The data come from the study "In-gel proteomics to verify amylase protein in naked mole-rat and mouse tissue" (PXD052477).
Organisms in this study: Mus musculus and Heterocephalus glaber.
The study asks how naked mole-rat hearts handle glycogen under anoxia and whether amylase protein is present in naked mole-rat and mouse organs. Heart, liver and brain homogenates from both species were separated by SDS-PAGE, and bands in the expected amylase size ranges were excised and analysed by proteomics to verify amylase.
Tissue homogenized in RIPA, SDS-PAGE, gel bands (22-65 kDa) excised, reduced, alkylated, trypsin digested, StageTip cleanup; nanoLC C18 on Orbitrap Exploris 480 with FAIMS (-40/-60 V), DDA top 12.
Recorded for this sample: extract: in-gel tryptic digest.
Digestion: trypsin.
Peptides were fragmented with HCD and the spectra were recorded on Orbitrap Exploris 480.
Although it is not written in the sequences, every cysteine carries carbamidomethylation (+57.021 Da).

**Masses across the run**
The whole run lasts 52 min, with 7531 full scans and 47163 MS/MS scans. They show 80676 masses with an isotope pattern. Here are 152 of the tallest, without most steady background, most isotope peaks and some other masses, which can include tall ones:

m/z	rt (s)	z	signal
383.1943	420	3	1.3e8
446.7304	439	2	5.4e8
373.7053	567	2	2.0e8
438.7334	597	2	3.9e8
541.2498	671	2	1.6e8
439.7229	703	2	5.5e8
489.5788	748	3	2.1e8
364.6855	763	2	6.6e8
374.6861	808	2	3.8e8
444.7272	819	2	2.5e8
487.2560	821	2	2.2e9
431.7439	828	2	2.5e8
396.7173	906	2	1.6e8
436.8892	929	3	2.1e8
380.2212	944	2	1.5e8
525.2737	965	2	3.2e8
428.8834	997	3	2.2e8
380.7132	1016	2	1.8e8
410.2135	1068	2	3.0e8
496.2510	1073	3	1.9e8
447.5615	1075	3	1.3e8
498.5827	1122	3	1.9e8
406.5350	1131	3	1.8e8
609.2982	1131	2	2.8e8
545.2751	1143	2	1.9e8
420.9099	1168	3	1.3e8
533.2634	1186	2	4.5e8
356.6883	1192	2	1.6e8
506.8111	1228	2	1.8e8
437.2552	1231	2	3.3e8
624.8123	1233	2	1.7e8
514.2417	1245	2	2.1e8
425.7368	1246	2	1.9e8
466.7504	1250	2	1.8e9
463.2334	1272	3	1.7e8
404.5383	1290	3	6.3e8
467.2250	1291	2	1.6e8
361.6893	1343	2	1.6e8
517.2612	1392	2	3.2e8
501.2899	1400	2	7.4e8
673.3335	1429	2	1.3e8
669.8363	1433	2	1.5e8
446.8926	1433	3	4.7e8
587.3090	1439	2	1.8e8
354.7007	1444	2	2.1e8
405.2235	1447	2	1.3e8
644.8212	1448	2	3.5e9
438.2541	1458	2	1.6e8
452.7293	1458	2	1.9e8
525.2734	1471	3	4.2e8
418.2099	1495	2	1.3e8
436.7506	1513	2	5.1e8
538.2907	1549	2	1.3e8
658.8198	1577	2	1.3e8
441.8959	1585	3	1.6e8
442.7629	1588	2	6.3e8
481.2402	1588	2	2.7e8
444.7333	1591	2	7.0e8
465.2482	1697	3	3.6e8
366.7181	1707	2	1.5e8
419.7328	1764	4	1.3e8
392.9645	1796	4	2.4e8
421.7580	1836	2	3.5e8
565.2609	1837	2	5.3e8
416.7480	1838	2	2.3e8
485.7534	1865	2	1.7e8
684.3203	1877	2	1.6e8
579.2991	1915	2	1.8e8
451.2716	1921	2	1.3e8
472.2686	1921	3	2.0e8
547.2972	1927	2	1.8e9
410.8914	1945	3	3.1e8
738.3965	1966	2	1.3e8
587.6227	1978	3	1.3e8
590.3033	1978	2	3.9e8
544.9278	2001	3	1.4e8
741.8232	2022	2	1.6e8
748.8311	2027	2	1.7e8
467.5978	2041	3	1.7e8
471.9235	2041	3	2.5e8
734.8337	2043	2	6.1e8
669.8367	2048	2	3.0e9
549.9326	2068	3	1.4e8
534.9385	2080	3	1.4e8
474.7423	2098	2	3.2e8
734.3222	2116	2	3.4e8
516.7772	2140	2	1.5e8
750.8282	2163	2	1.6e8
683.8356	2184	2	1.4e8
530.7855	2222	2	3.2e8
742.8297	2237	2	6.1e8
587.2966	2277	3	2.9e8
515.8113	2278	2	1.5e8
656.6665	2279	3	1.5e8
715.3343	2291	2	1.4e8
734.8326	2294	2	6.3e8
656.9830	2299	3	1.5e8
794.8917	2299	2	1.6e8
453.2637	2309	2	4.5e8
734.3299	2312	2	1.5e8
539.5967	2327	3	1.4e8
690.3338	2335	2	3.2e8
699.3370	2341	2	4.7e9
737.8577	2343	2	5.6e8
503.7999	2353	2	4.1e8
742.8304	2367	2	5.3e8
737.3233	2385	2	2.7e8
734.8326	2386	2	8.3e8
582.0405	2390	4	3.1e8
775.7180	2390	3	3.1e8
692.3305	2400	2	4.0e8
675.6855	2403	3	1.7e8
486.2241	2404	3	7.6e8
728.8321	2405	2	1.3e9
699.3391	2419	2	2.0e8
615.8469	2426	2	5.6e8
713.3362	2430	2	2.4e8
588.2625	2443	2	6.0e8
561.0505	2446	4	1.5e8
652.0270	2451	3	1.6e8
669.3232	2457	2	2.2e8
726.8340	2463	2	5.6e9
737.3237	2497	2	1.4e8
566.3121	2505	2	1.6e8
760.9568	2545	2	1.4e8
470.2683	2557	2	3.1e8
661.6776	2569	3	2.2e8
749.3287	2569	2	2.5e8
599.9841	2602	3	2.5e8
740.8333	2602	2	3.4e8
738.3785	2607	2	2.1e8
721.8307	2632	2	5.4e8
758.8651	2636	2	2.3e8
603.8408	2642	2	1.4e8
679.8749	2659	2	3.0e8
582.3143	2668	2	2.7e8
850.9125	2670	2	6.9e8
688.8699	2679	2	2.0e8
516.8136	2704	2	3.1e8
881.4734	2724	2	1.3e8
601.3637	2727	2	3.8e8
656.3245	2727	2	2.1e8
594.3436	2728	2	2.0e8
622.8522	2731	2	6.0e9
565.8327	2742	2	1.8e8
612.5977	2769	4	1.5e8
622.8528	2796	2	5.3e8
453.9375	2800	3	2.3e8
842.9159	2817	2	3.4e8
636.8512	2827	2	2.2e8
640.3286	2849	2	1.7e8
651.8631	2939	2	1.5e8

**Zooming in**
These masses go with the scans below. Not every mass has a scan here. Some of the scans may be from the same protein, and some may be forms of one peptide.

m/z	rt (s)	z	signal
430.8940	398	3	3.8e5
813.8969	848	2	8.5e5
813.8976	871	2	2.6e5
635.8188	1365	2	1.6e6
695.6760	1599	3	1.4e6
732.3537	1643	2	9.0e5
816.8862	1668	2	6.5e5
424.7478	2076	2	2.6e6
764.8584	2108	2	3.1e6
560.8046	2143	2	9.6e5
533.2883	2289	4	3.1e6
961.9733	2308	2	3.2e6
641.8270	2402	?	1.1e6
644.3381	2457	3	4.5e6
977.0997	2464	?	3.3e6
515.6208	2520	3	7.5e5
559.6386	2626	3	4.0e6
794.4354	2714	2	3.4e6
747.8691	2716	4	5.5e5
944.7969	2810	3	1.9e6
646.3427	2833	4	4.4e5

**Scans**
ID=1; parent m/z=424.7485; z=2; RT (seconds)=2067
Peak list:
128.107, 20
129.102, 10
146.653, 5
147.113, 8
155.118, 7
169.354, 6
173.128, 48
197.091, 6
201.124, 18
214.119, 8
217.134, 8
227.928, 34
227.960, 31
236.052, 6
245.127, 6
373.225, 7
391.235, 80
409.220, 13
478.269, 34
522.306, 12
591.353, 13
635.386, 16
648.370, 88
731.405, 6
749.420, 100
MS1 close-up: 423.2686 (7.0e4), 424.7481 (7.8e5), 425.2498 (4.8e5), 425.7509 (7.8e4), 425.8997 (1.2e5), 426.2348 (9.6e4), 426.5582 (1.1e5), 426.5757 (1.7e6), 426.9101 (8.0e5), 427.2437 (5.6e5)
Annotation: y1+ +K = 147.11, y3+ +PF = 391.24, y4+ +S = 478.27, y5+ +L = 591.35, y6+ +G = 648.37, y7+ +T = 749.42, b2+ +VT = 201.12, y1-H2O+ = 129.10, y3-H2O+ = 373.23, y7-H2O+ = 731.41, a2+ = 173.13, int PF-CO = 217.13, int PF = 245.13
Proposed sequence: VTGLSPFK
Chance of being right: 0.99
Next best: none close
Source protein: Bile acid-CoA:amino acid N-acyltransferase (LOC101716142, G5BTN9, Heterocephalus glaber)

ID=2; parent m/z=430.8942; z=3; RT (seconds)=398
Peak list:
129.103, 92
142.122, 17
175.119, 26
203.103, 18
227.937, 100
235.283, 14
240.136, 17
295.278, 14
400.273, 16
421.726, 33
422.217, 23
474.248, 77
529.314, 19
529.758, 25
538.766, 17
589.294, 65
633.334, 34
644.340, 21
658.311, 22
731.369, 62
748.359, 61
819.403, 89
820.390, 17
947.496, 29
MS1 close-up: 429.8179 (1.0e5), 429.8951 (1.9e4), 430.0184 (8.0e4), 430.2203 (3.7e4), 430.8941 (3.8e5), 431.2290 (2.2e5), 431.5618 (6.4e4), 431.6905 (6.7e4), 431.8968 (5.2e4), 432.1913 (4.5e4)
Annotation: y1+ +R = 175.12, y5+ = 633.33, y6+ +D = 748.36, y7+ +A = 819.40, y8+ +K = 947.50, y8++ = 474.25, y9++ +E = 538.77, y10++ +T = 589.29, y9-H2O++ = 529.76
Proposed sequence: ITEKADTNKDR
Chance of being right: 0.99
Next best: none close
Source protein: Synaptosomal-associated protein (Snap23, G5BM31, Heterocephalus glaber)

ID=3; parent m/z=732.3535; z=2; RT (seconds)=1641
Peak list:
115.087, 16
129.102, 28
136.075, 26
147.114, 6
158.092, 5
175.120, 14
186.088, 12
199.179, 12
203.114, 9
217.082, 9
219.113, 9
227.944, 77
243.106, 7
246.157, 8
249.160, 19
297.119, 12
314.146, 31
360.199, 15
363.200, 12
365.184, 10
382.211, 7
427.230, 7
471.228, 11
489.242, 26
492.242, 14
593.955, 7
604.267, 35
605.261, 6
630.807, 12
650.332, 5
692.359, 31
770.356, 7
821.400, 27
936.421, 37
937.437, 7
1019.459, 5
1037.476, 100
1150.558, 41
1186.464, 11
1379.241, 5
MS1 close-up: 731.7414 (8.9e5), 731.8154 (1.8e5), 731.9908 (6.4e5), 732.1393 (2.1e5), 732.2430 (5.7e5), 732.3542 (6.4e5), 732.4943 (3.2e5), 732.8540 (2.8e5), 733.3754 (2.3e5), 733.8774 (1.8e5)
Annotation: y1+ +R = 175.12, y3+ +ST = 363.20, y4+ +E = 492.24, y6+ +SL = 692.36, y7+ +E = 821.40, y8+ +D = 936.42, y9+ +T = 1037.48, y10+ +L = 1150.56, b2+ +AN = 186.09, b3+ +Q = 314.15, b4+ +L = 427.23, y9-H2O+ = 1019.46, y11-H2O++ = 630.81, b3-NH3+ = 297.12, a2+ = 158.09, int TD = 217.08
Proposed sequence: ANQLTDESLESTR
Chance of being right: 0.99
Next best: none close
Source protein: Synaptosomal-associated protein (Snap23, G5BM31, Heterocephalus glaber)

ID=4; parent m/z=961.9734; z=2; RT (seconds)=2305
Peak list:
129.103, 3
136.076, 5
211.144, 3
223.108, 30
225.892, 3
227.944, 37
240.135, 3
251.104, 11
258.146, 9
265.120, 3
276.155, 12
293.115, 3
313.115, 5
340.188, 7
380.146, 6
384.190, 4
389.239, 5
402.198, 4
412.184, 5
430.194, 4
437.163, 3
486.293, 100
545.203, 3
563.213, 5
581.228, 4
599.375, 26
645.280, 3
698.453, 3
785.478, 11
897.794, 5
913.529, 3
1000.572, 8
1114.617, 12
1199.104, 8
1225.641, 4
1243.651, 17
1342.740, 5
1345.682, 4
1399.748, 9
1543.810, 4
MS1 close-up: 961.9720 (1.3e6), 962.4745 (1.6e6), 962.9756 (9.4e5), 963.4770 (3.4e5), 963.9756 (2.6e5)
Annotation: y2+ +EK = 276.16, y3+ +I = 389.24, y4+ +P = 486.29, y5+ +L = 599.38, y6+ +V = 698.45, y7+ +S = 785.48, y8+ +Q = 913.53, y9+ +S = 1000.57, y10+ +N = 1114.62, y11+ +E = 1243.65, y12+ +V = 1342.74, y13+ +G = 1399.75, y15+ +GS = 1543.81, b2+ +SY = 251.10, b3+ +E = 380.15, b4+ +G = 437.16, b6+ +SG = 581.23, y1-H2O+ = 129.10, y2-H2O+ = 258.15, y11-H2O+ = 1225.64, b6-H2O+ = 563.21, a2+ = 223.11, int LP = 211.14, int YE-CO = 265.12, int YE = 293.12, int PIE = 340.19, int SQSV = 402.20, int VENS = 430.19, Y immonium = 136.08
Proposed sequence: SYEGSGVENSQSVLPIEK
Chance of being right: 0.99
Next best: none close
Source protein: Bile acid-CoA:amino acid N-acyltransferase (LOC101716142, G5BTN9, Heterocephalus glaber)

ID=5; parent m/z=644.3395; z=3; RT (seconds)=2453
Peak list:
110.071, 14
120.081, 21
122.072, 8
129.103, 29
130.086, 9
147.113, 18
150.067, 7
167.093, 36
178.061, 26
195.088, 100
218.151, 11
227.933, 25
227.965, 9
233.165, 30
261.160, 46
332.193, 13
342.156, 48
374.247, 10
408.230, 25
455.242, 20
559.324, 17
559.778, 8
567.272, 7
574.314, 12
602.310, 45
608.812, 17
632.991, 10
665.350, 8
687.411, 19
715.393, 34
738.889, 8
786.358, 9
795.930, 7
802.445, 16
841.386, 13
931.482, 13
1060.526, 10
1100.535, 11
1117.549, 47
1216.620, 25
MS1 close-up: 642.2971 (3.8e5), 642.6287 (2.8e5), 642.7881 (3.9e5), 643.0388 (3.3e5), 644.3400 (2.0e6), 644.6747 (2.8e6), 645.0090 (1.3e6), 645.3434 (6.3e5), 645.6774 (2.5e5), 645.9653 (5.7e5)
Annotation: y1+ +K = 147.11, y2+ +A = 218.15, y3+ +N = 332.19, y5+ +NI = 559.32, y6+ +K = 687.41, y7+ +D = 802.45, y8+ +E = 931.48, y9+ +E = 1060.53, y10+ +G = 1117.55, y11+ +V = 1216.62, y11++ = 608.81, y12++ +I = 665.35, y13++ +F = 738.89, b2+ +GH = 195.09, b3+ +F = 342.16, b4+ +L = 455.24, b5+ +F = 602.31, b6+ +I = 715.39, y1-H2O+ = 129.10, y1-NH3+ = 130.09, a2+ = 167.09, a5+ = 574.31, int FL-CO = 233.17, int FL = 261.16, int LFI = 374.25, int FLF = 408.23, H immonium = 110.07, F immonium = 120.08
Proposed sequence: GHFLFIVGEEDKNINAK
Chance of being right: 0.99
Next best: none close
Source protein: Bile acid-CoA:amino acid N-acyltransferase (LOC101716142, G5BTN9, Heterocephalus glaber)

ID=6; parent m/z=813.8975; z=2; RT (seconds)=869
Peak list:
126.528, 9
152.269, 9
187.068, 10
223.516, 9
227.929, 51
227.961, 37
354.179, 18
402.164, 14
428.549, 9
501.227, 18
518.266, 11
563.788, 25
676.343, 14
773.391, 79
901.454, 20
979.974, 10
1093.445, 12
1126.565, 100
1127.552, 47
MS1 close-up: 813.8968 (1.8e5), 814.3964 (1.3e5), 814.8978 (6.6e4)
Annotation: y6+ = 518.27, y8+ +AS = 676.34, y9+ +P = 773.39, y10+ +Q = 901.45, y12+ +PQ = 1126.57, y12++ = 563.79, b5+ = 501.23, int QPQ = 354.18, int TN[Deamidated]GQ = 402.16
Proposed sequence: VTN[Deamidated]GQPQQPASGAASGR
Chance of being right: 0.85
Next best: VTNGQ[Deamidated]PQQPASGAASGR 0.05
Source protein: Synaptosomal-associated protein (Snap23, G5BM31, Heterocephalus glaber)

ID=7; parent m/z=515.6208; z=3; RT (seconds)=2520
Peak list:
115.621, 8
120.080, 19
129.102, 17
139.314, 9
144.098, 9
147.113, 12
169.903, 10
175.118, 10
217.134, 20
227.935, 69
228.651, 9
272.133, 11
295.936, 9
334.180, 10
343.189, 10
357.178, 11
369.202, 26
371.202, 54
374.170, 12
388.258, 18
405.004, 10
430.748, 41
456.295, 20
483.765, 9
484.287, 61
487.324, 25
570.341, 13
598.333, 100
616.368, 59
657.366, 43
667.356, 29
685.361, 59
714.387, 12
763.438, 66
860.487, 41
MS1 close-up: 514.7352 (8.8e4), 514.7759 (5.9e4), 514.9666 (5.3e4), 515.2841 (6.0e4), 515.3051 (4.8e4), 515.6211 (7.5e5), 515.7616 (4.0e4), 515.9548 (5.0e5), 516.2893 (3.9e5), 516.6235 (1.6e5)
Annotation: y1+ +K = 147.11, y3+ +QL = 388.26, y4+ +V = 487.32, y5+ +E = 616.37, y6+ +F = 763.44, y7+ +P = 860.49, y7++ = 430.75, b2+ +RD = 272.13, b3+ +V = 371.20, b4+ +I = 484.29, b5+ +N = 598.33, b6+ +S = 685.36, b6++ = 343.19, y1-H2O+ = 129.10, b6-H2O+ = 667.36, b6-H2O++ = 334.18, a4+ = 456.30, a6+ = 657.37, int EVQ = 357.18, int PFE = 374.17, int PFEVQL = 714.39, F immonium = 120.08
Proposed sequence: RDVINSPFEVQLK
Chance of being right: 0.99
Next best: none close
Source protein: Bile acid-CoA:amino acid N-acyltransferase (LOC101716142, G5BTN9, Heterocephalus glaber)

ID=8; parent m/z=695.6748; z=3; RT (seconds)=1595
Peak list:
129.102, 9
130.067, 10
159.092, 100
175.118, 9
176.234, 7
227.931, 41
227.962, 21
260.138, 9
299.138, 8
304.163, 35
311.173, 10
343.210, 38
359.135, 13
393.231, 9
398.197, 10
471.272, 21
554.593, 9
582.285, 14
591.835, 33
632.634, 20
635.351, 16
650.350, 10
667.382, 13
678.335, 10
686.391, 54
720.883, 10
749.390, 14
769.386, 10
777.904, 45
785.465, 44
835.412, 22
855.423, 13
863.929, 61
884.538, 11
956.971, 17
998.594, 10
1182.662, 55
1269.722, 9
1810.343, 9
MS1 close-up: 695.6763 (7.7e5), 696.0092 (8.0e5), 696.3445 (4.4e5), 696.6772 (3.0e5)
Annotation: y1+ +R = 175.12, y3+ +PA = 343.21, y4+ +Q = 471.27, y6+ +SK = 686.39, y7+ +V = 785.47, y7++ = 393.23, y8+ +V = 884.54, y11+ +PSN = 1182.66, y11++ = 591.84, y12++ +S = 635.35, y14++ +GN = 720.88, y15++ +G = 749.39, y16++ +G = 777.90, y17++ +D = 835.41, y18++ +G = 863.93, y19++ +W = 956.97, y16-NH3++ = 769.39, y18-NH3++ = 855.42, int NSP = 299.14, int WGD = 359.14, W immonium = 159.09
Proposed sequence: ATWGDGGGNSPSNVVSKQPAR
Chance of being right: 0.99
Next best: none close
Source protein: Synaptosomal-associated protein (Snap23, G5BM31, Heterocephalus glaber)

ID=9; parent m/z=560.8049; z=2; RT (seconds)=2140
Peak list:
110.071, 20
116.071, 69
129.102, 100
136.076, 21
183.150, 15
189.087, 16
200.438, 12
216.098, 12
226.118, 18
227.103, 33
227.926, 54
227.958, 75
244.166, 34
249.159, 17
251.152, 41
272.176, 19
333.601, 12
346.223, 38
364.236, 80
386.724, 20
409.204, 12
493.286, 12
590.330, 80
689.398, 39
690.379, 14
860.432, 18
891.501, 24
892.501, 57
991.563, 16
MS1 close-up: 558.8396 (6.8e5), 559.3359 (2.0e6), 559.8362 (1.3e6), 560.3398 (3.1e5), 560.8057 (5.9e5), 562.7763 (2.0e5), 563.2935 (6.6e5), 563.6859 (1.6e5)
Annotation: y1+ +P = 116.07, b2+ +HL = 251.15, b3+ +I = 364.24, b5+ +PE = 590.33, b6+ +V = 689.40, y2-H2O+ = 226.12, y2-NH3+ = 227.10, b3-H2O+ = 346.22, b7-H2O++ = 386.72, int TS = 189.09, int SQ = 216.10, H immonium = 110.07
Proposed sequence: HLIPEVTSQP
Chance of being right: 0.99
Next best: none close
Source protein: Bile acid-CoA:amino acid N-acyltransferase (LOC101716142, G5BTN9, Heterocephalus glaber)

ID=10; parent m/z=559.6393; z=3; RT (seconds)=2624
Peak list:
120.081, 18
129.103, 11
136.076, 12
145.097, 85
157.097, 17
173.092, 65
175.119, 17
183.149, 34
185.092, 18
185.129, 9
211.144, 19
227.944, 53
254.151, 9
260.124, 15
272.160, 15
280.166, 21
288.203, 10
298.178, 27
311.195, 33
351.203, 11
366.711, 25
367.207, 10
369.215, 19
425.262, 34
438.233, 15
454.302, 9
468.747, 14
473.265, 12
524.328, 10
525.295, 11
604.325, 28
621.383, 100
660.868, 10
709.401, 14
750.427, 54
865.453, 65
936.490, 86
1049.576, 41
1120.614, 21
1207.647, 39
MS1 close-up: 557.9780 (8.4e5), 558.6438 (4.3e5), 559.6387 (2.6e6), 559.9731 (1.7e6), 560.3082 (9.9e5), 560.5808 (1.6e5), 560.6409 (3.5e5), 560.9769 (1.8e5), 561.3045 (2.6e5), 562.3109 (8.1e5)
Annotation: y1+ +R = 175.12, y2+ +I = 288.20, y3+ +H = 425.26, y4+ +V = 524.33, y5+ +P = 621.38, y5++ = 311.20, y6+ +E = 750.43, y7+ +D = 865.45, y8+ +A = 936.49, y8++ = 468.75, y9+ +L = 1049.58, y9++ = 525.30, y10+ +A = 1120.61, y11+ +S = 1207.65, y11++ = 604.33, y12++ +L = 660.87, y13++ +P = 709.40, y13+++ = 473.27, b2+ +TA = 173.09, b3+ +S = 260.12, y6-H2O++ = 366.71, y6-NH3++ = 367.21, a2+ = 145.10, int SP-CO = 157.10, int PL-CO = 183.15, int SP = 185.09, int AL = 185.13, int PL = 211.14, int LSA-H2O = 254.15, int LSA = 272.16, int SPL-H2O = 280.17, int SPL = 298.18, int ASPL = 369.22
Proposed sequence: TASPLSALADEPVHIR
Chance of being right: 0.99
Next best: none close
Source protein: Bile acid-CoA:amino acid N-acyltransferase (LOC101716142, G5BTN9, Heterocephalus glaber)

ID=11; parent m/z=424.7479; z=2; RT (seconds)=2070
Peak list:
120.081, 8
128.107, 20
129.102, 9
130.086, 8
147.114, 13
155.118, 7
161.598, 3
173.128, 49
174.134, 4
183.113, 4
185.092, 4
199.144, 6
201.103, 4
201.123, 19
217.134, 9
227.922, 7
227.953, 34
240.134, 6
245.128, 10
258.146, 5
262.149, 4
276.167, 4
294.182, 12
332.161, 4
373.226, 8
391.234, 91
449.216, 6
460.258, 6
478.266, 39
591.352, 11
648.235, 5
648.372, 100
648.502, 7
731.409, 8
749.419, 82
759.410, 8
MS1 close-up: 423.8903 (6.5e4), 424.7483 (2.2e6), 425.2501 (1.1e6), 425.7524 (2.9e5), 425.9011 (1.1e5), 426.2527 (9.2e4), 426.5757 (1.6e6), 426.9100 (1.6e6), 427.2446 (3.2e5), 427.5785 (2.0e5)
Same precursor as scan 1 and at about the same time. The peaks in common include scan 1's b2+, y1+, y3+, y4+, y5+, y6+ and y7+.
Annotation: y1+ +K = 147.11, y2+ +F = 294.18, y3+ +P = 391.23, y4+ +S = 478.27, y5+ +L = 591.35, y6+ +G = 648.37, y7+ +T = 749.42, b2+ +VT = 201.12, b3+ +G = 258.15, y1-H2O+ = 129.10, y1-NH3+ = 130.09, y3-H2O+ = 373.23, y4-H2O+ = 460.26, y7-H2O+ = 731.41, b2-H2O+ = 183.11, b3-H2O+ = 240.13, a2+ = 173.13, int SP = 185.09, int PF-CO = 217.13, int PF = 245.13, int SPF = 332.16, F immonium = 120.08
Proposed sequence: VTGLSPFK
Chance of being right: 0.99
Next best: none close
Source protein: Bile acid-CoA:amino acid N-acyltransferase (LOC101716142, G5BTN9, Heterocephalus glaber)

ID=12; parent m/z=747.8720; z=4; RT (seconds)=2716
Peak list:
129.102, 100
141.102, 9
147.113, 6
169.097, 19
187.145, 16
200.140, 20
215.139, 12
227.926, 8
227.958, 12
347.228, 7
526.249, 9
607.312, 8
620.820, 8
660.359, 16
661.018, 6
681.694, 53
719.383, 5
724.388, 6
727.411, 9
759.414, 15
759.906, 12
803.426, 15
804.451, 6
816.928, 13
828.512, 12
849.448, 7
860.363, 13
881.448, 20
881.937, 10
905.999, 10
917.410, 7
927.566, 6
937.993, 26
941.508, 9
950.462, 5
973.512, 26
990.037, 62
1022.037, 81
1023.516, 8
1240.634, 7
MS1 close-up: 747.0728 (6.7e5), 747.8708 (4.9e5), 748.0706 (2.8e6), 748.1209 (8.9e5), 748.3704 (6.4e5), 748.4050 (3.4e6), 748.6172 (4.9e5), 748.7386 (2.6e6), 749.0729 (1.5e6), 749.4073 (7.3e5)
Annotation: y1+ +K = 147.11, y9+ = 927.57, b14++ = 860.36, y1-H2O+ = 129.10, y17-H2O++ = 950.46
Proposed sequence: RITNDAREDEM[Oxidation]EENLTQVGNILGNLK
Chance of being right: 0.60
Next best: none close
Source protein: Synaptosomal-associated protein (Snap23, G5BM31, Heterocephalus glaber), if the peptide is right

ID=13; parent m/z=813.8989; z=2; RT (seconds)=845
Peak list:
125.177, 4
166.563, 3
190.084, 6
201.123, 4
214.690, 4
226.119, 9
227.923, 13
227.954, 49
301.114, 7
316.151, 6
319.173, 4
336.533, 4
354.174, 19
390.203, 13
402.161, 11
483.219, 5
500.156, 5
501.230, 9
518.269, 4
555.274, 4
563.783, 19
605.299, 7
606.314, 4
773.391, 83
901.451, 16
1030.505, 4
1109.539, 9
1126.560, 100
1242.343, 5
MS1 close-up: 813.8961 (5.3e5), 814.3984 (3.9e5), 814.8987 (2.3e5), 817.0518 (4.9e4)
The same precursor as scan 6 and at about the same time. The peaks in common include that scan's b5+, y6+, y9+, y10+, y12+ and y12++.
Annotation: y3+ +SGR = 319.17, y6+ +GAA = 518.27, y7+ +S = 605.30, y9+ +PA = 773.39, y10+ +Q = 901.45, y12+ +PQ = 1126.56, y12++ = 563.78, b2+ +VT = 201.12, b3+ +N[Deamidated] = 316.15, b5+ +GQ = 501.23, y12-NH3++ = 555.27, b5-H2O+ = 483.22, int QP = 226.12, int N[Deamidated]GQ = 301.11, int QPQ = 354.17, int TN[Deamidated]GQ = 402.16
Proposed sequence: VTN[Deamidated]GQPQQPASGAASGR
Chance of being right: 0.98
Next best: none close
Source protein: Synaptosomal-associated protein (Snap23, G5BM31, Heterocephalus glaber)

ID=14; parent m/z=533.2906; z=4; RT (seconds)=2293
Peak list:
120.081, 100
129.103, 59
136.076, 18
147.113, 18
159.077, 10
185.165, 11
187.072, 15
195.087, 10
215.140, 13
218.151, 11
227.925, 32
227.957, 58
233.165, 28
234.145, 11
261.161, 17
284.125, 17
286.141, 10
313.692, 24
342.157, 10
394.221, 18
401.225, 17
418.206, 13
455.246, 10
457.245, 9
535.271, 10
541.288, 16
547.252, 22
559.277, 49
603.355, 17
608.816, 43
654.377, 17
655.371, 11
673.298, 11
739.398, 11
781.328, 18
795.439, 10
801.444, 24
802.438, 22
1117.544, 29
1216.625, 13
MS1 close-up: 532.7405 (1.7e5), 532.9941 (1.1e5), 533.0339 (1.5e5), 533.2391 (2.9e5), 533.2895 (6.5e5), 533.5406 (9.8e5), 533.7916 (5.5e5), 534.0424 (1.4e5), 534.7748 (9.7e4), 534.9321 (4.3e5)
Against scan 5, this peptide measures about 199.14 Da heavier. The peaks in common include scan 5's y1+, y2+, y7+, y10+, y11+ and y11++. Shifted by that mass: scan 5's b2+ to 394.22 (b4+ here), b3+ to 541.29 (b5+ here), b4+ to 654.38 (b6+ here), b5+ to 801.44 (b7+ here).
Annotation: y1+ +K = 147.11, y2+ +A = 218.15, y7+ = 802.44, y10+ +GEE = 1117.54, y10++ = 559.28, y11+ +V = 1216.63, y11++ = 608.82, y14++ +LFI = 795.44, b4+ = 394.22, b5+ +F = 541.29, b6+ +L = 654.38, b7+ +F = 801.44, b7++ = 401.23, y1-H2O+ = 129.10, y8-H2O++ = 457.25, b3-H2O++ = 120.08, int GE-CO = 159.08, int GE = 187.07, int GH = 195.09, int FL-CO = 233.17, int FL = 261.16, int VGE = 286.14, int GHF = 342.16
Proposed sequence: AKGHFLFIVGEEDKNINAK
Chance of being right: 0.99
Next best: none close
Source protein: Bile acid-CoA:amino acid N-acyltransferase (LOC101716142, G5BTN9, Heterocephalus glaber)

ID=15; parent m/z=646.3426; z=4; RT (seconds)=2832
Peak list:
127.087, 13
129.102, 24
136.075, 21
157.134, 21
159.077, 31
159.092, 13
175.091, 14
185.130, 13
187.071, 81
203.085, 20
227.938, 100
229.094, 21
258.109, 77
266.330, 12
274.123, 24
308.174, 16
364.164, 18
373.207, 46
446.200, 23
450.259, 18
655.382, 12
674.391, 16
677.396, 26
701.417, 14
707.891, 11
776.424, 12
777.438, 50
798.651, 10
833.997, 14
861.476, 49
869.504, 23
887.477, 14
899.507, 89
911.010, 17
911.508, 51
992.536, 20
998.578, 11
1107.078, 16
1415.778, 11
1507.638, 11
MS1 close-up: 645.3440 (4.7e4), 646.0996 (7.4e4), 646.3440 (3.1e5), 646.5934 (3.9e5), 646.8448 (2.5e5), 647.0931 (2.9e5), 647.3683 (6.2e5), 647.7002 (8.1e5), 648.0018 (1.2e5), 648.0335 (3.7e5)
Annotation: y3+ +PEK = 373.21, y6+ +SLK = 701.42, y12++ = 707.89, y13++ +H = 776.42, y15++ +GI = 861.48, y16++ +V = 911.01, y17++ +Y = 992.54, b2+ +DA = 187.07, b3+ +A = 258.11, y1-H2O+ = 129.10, a2+ = 159.08, int GGN = 229.09, int GIH = 308.17, Y immonium = 136.08, W immonium = 159.09
Proposed sequence: DAALGGNYVGIHPM[Oxidation]GLLWSLKPEK
Chance of being right: 0.90
Next best: none close
Source protein: Bile acid-CoA:amino acid N-acyltransferase (LOC101716142, G5BTN9, Heterocephalus glaber)

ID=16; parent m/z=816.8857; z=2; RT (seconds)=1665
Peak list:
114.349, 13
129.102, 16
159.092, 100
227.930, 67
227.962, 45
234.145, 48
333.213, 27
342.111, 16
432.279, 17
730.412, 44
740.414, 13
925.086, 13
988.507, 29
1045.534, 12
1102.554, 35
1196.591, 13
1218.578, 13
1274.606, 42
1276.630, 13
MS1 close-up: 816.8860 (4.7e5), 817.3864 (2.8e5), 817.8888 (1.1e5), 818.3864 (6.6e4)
Against scan 8, this peptide measures about 452.25 Da lighter. Moved by the same mass: scan 8's y6+ to 234.15 (y2+ here), y7+ to 333.21 (y3+ here), y11+ to 730.41 (y7+ here).
Annotation: y2+ +SK = 234.15, y3+ +V = 333.21, y4+ +V = 432.28, y7+ +PSN = 730.41, y10+ +GNS = 988.51, y11+ +G = 1045.53, y12+ +G = 1102.55, y14+ +GD = 1274.61, y1-H2O+ = 129.10, W immonium = 159.09
Proposed sequence: ATWGDGGGNSPSNVVSK
Chance of being right: 0.99
Next best: none close
Source protein: Synaptosomal-associated protein (Snap23, G5BM31, Heterocephalus glaber)

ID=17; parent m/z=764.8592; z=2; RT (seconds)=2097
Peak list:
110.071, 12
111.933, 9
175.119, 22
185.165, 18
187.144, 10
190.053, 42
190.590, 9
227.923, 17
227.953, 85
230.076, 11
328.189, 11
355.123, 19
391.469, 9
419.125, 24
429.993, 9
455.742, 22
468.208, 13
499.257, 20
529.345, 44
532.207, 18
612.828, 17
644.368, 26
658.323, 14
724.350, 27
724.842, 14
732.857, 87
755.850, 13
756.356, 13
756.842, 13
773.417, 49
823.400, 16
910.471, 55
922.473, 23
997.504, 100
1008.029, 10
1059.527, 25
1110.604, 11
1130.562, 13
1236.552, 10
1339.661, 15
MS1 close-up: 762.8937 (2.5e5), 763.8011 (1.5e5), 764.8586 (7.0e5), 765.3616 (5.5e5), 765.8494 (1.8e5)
Annotation: y1+ +R = 175.12, y4+ +IQL = 529.35, y5+ +D = 644.37, y6+ +E = 773.42, y7+ +H = 910.47, y7++ = 455.74, y8+ +S = 997.50, y8++ = 499.26, y9+ +L = 1110.60, y10++ +N = 612.83, y11+ +D = 1339.66, b1+ +[Acetyl]-M[Oxidation] = 190.05, b3+ +DN = 419.13, b4+ +L = 532.21, b3-CH4SO+ = 355.12, b4-CH4SO+ = 468.21, parent-CH4SO++ = 732.86, parent-H2O++ = 755.85, parent-NH3++ = 756.36, int DN = 230.08, H immonium = 110.07
Proposed sequence: [Acetyl]-M[Oxidation]DNLSHEDIQLR
Chance of being right: 0.85
Next best: [Acetyl]-M[Oxidation]DNLSHEDLQLR 0.10
The I/L forms fit the peaks equally well.
Source protein: Synaptosomal-associated protein (Snap23, G5BM31, Heterocephalus glaber)

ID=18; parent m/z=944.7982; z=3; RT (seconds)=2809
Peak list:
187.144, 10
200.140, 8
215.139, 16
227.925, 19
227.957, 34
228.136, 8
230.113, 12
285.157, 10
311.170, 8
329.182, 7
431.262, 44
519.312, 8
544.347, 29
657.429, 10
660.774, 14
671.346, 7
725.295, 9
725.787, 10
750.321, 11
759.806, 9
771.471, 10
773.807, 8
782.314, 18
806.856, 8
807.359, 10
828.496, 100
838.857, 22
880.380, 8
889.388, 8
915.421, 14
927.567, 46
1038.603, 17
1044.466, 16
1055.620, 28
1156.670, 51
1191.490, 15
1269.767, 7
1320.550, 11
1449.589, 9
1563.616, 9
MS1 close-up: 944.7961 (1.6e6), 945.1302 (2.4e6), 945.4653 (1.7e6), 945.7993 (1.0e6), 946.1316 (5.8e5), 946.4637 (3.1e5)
Annotation: y4+ = 431.26, y5+ +L = 544.35, y6+ +I = 657.43, y7+ +N = 771.47, y8+ +G = 828.50, y9+ +V = 927.57, y10+ +Q = 1055.62, y11+ +T = 1156.67, y12+ +L = 1269.77, b2+ +IT = 215.14, b3+ +N = 329.18, b6+ +DAR = 671.35, b8+ +ED = 915.42, b9+ +E = 1044.47, b10+ +M[Oxidation] = 1191.49, b11+ +E = 1320.55, b11++ = 660.77, b12+ +E = 1449.59, b12++ = 725.30, b13+ +N = 1563.62, b13++ = 782.31, b14++ +L = 838.86, b15++ +T = 889.39, y10-NH3+ = 1038.60, b3-H2O+ = 311.17, b13-NH3++ = 773.81, b15-H2O++ = 880.38, a2+ = 187.14, int NL-CO = 200.14, int NL = 228.14, int TQ = 230.11, int QVG = 285.16
Proposed sequence: ITNDAREDEM[Oxidation]EENLTQVGNILGNLK
Chance of being right: 0.99
Next best: none close
Source protein: Synaptosomal-associated protein (Snap23, G5BM31, Heterocephalus glaber)

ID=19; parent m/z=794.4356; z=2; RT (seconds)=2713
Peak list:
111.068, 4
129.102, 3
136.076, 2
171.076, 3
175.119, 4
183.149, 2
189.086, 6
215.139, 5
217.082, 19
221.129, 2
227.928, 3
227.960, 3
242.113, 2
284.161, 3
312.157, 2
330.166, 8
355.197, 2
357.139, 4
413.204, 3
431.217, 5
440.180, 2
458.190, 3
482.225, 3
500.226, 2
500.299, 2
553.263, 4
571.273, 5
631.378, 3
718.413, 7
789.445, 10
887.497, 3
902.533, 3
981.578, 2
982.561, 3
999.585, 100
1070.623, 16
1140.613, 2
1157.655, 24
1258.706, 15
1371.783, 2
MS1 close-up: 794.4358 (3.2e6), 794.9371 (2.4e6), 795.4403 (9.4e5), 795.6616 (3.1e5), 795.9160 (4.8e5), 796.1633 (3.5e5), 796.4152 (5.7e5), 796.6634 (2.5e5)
Annotation: y1+ +R = 175.12, y5+ = 631.38, y6+ +S = 718.41, y7+ +A = 789.45, y8+ +I = 902.53, y9+ +P = 999.59, y9++ = 500.30, y10+ +A = 1070.62, y11+ +S = 1157.66, y12+ +T = 1258.71, y13+ +L = 1371.78, b2+ +SE = 217.08, b3+ +L = 330.17, b4+ +T = 431.22, y9-H2O+ = 981.58, y9-NH3+ = 982.56, b3-H2O+ = 312.16, b4-H2O+ = 413.20, b6-H2O+ = 571.27, a2+ = 189.09, int LT = 215.14
Proposed sequence: SELTSAPIASLTLER
Chance of being right: 0.99
Next best: none close
Source protein: Bile acid-CoA:amino acid N-acyltransferase (LOC101716142, G5BTN9, Heterocephalus glaber)

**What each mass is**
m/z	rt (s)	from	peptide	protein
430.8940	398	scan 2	ITEKADTNKDR	Snap23
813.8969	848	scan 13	VTN[Deamidated]GQPQQPASGAASGR	Snap23
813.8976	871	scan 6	VTN[Deamidated]GQPQQPASGAASGR	Snap23
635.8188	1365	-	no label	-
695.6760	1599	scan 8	ATWGDGGGNSPSNVVSKQPAR	Snap23
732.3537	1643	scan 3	ANQLTDESLESTR	Snap23
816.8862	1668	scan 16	ATWGDGGGNSPSNVVSK	Snap23
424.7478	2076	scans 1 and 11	VTGLSPFK	Bile acid-CoA:amino acid N-acyltransferase (G5BTN9)
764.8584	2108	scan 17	[Acetyl]-M[Oxidation]DNLSHEDIQLR	Snap23
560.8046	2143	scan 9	HLIPEVTSQP	Bile acid-CoA:amino acid N-acyltransferase (G5BTN9)
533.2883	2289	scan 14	AKGHFLFIVGEEDKNINAK	Bile acid-CoA:amino acid N-acyltransferase (G5BTN9)
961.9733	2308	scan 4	SYEGSGVENSQSVLPIEK	Bile acid-CoA:amino acid N-acyltransferase (G5BTN9)
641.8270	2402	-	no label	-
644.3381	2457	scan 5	GHFLFIVGEEDKNINAK	Bile acid-CoA:amino acid N-acyltransferase (G5BTN9)
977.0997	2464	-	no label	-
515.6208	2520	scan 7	RDVINSPFEVQLK	Bile acid-CoA:amino acid N-acyltransferase (G5BTN9)
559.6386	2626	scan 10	TASPLSALADEPVHIR	Bile acid-CoA:amino acid N-acyltransferase (G5BTN9)
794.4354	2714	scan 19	SELTSAPIASLTLER	Bile acid-CoA:amino acid N-acyltransferase (G5BTN9)
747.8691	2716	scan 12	RITNDAREDEM[Oxidation]EENLTQVGNILGNLK (uncertain)	Snap23, if the peptide is right
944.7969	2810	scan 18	ITNDAREDEM[Oxidation]EENLTQVGNILGNLK	Snap23
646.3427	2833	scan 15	DAALGGNYVGIHPM[Oxidation]GLLWSLKPEK	Bile acid-CoA:amino acid N-acyltransferase (G5BTN9)

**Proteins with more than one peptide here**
- Scans 1, 4, 5, 7, 9, 10, 11, 14, 15 and 19: 9 peptides of Bile acid-CoA:amino acid N-acyltransferase (LOC101716142, G5BTN9, Heterocephalus glaber). These scans cover residues 5-28, 63-86, 94-106, 116-130, 298-334 and 411-420 of its 420 residues.
- Scans 2, 3, 6, 8, 13, 16, 17 and 18: 7 peptides of Synaptosomal-associated protein (Snap23, G5BM31, Heterocephalus glaber). These scans cover residues 1-25, 101-138, 143-167 and 187-197 of its 211 residues. Scan 12 may belong here too.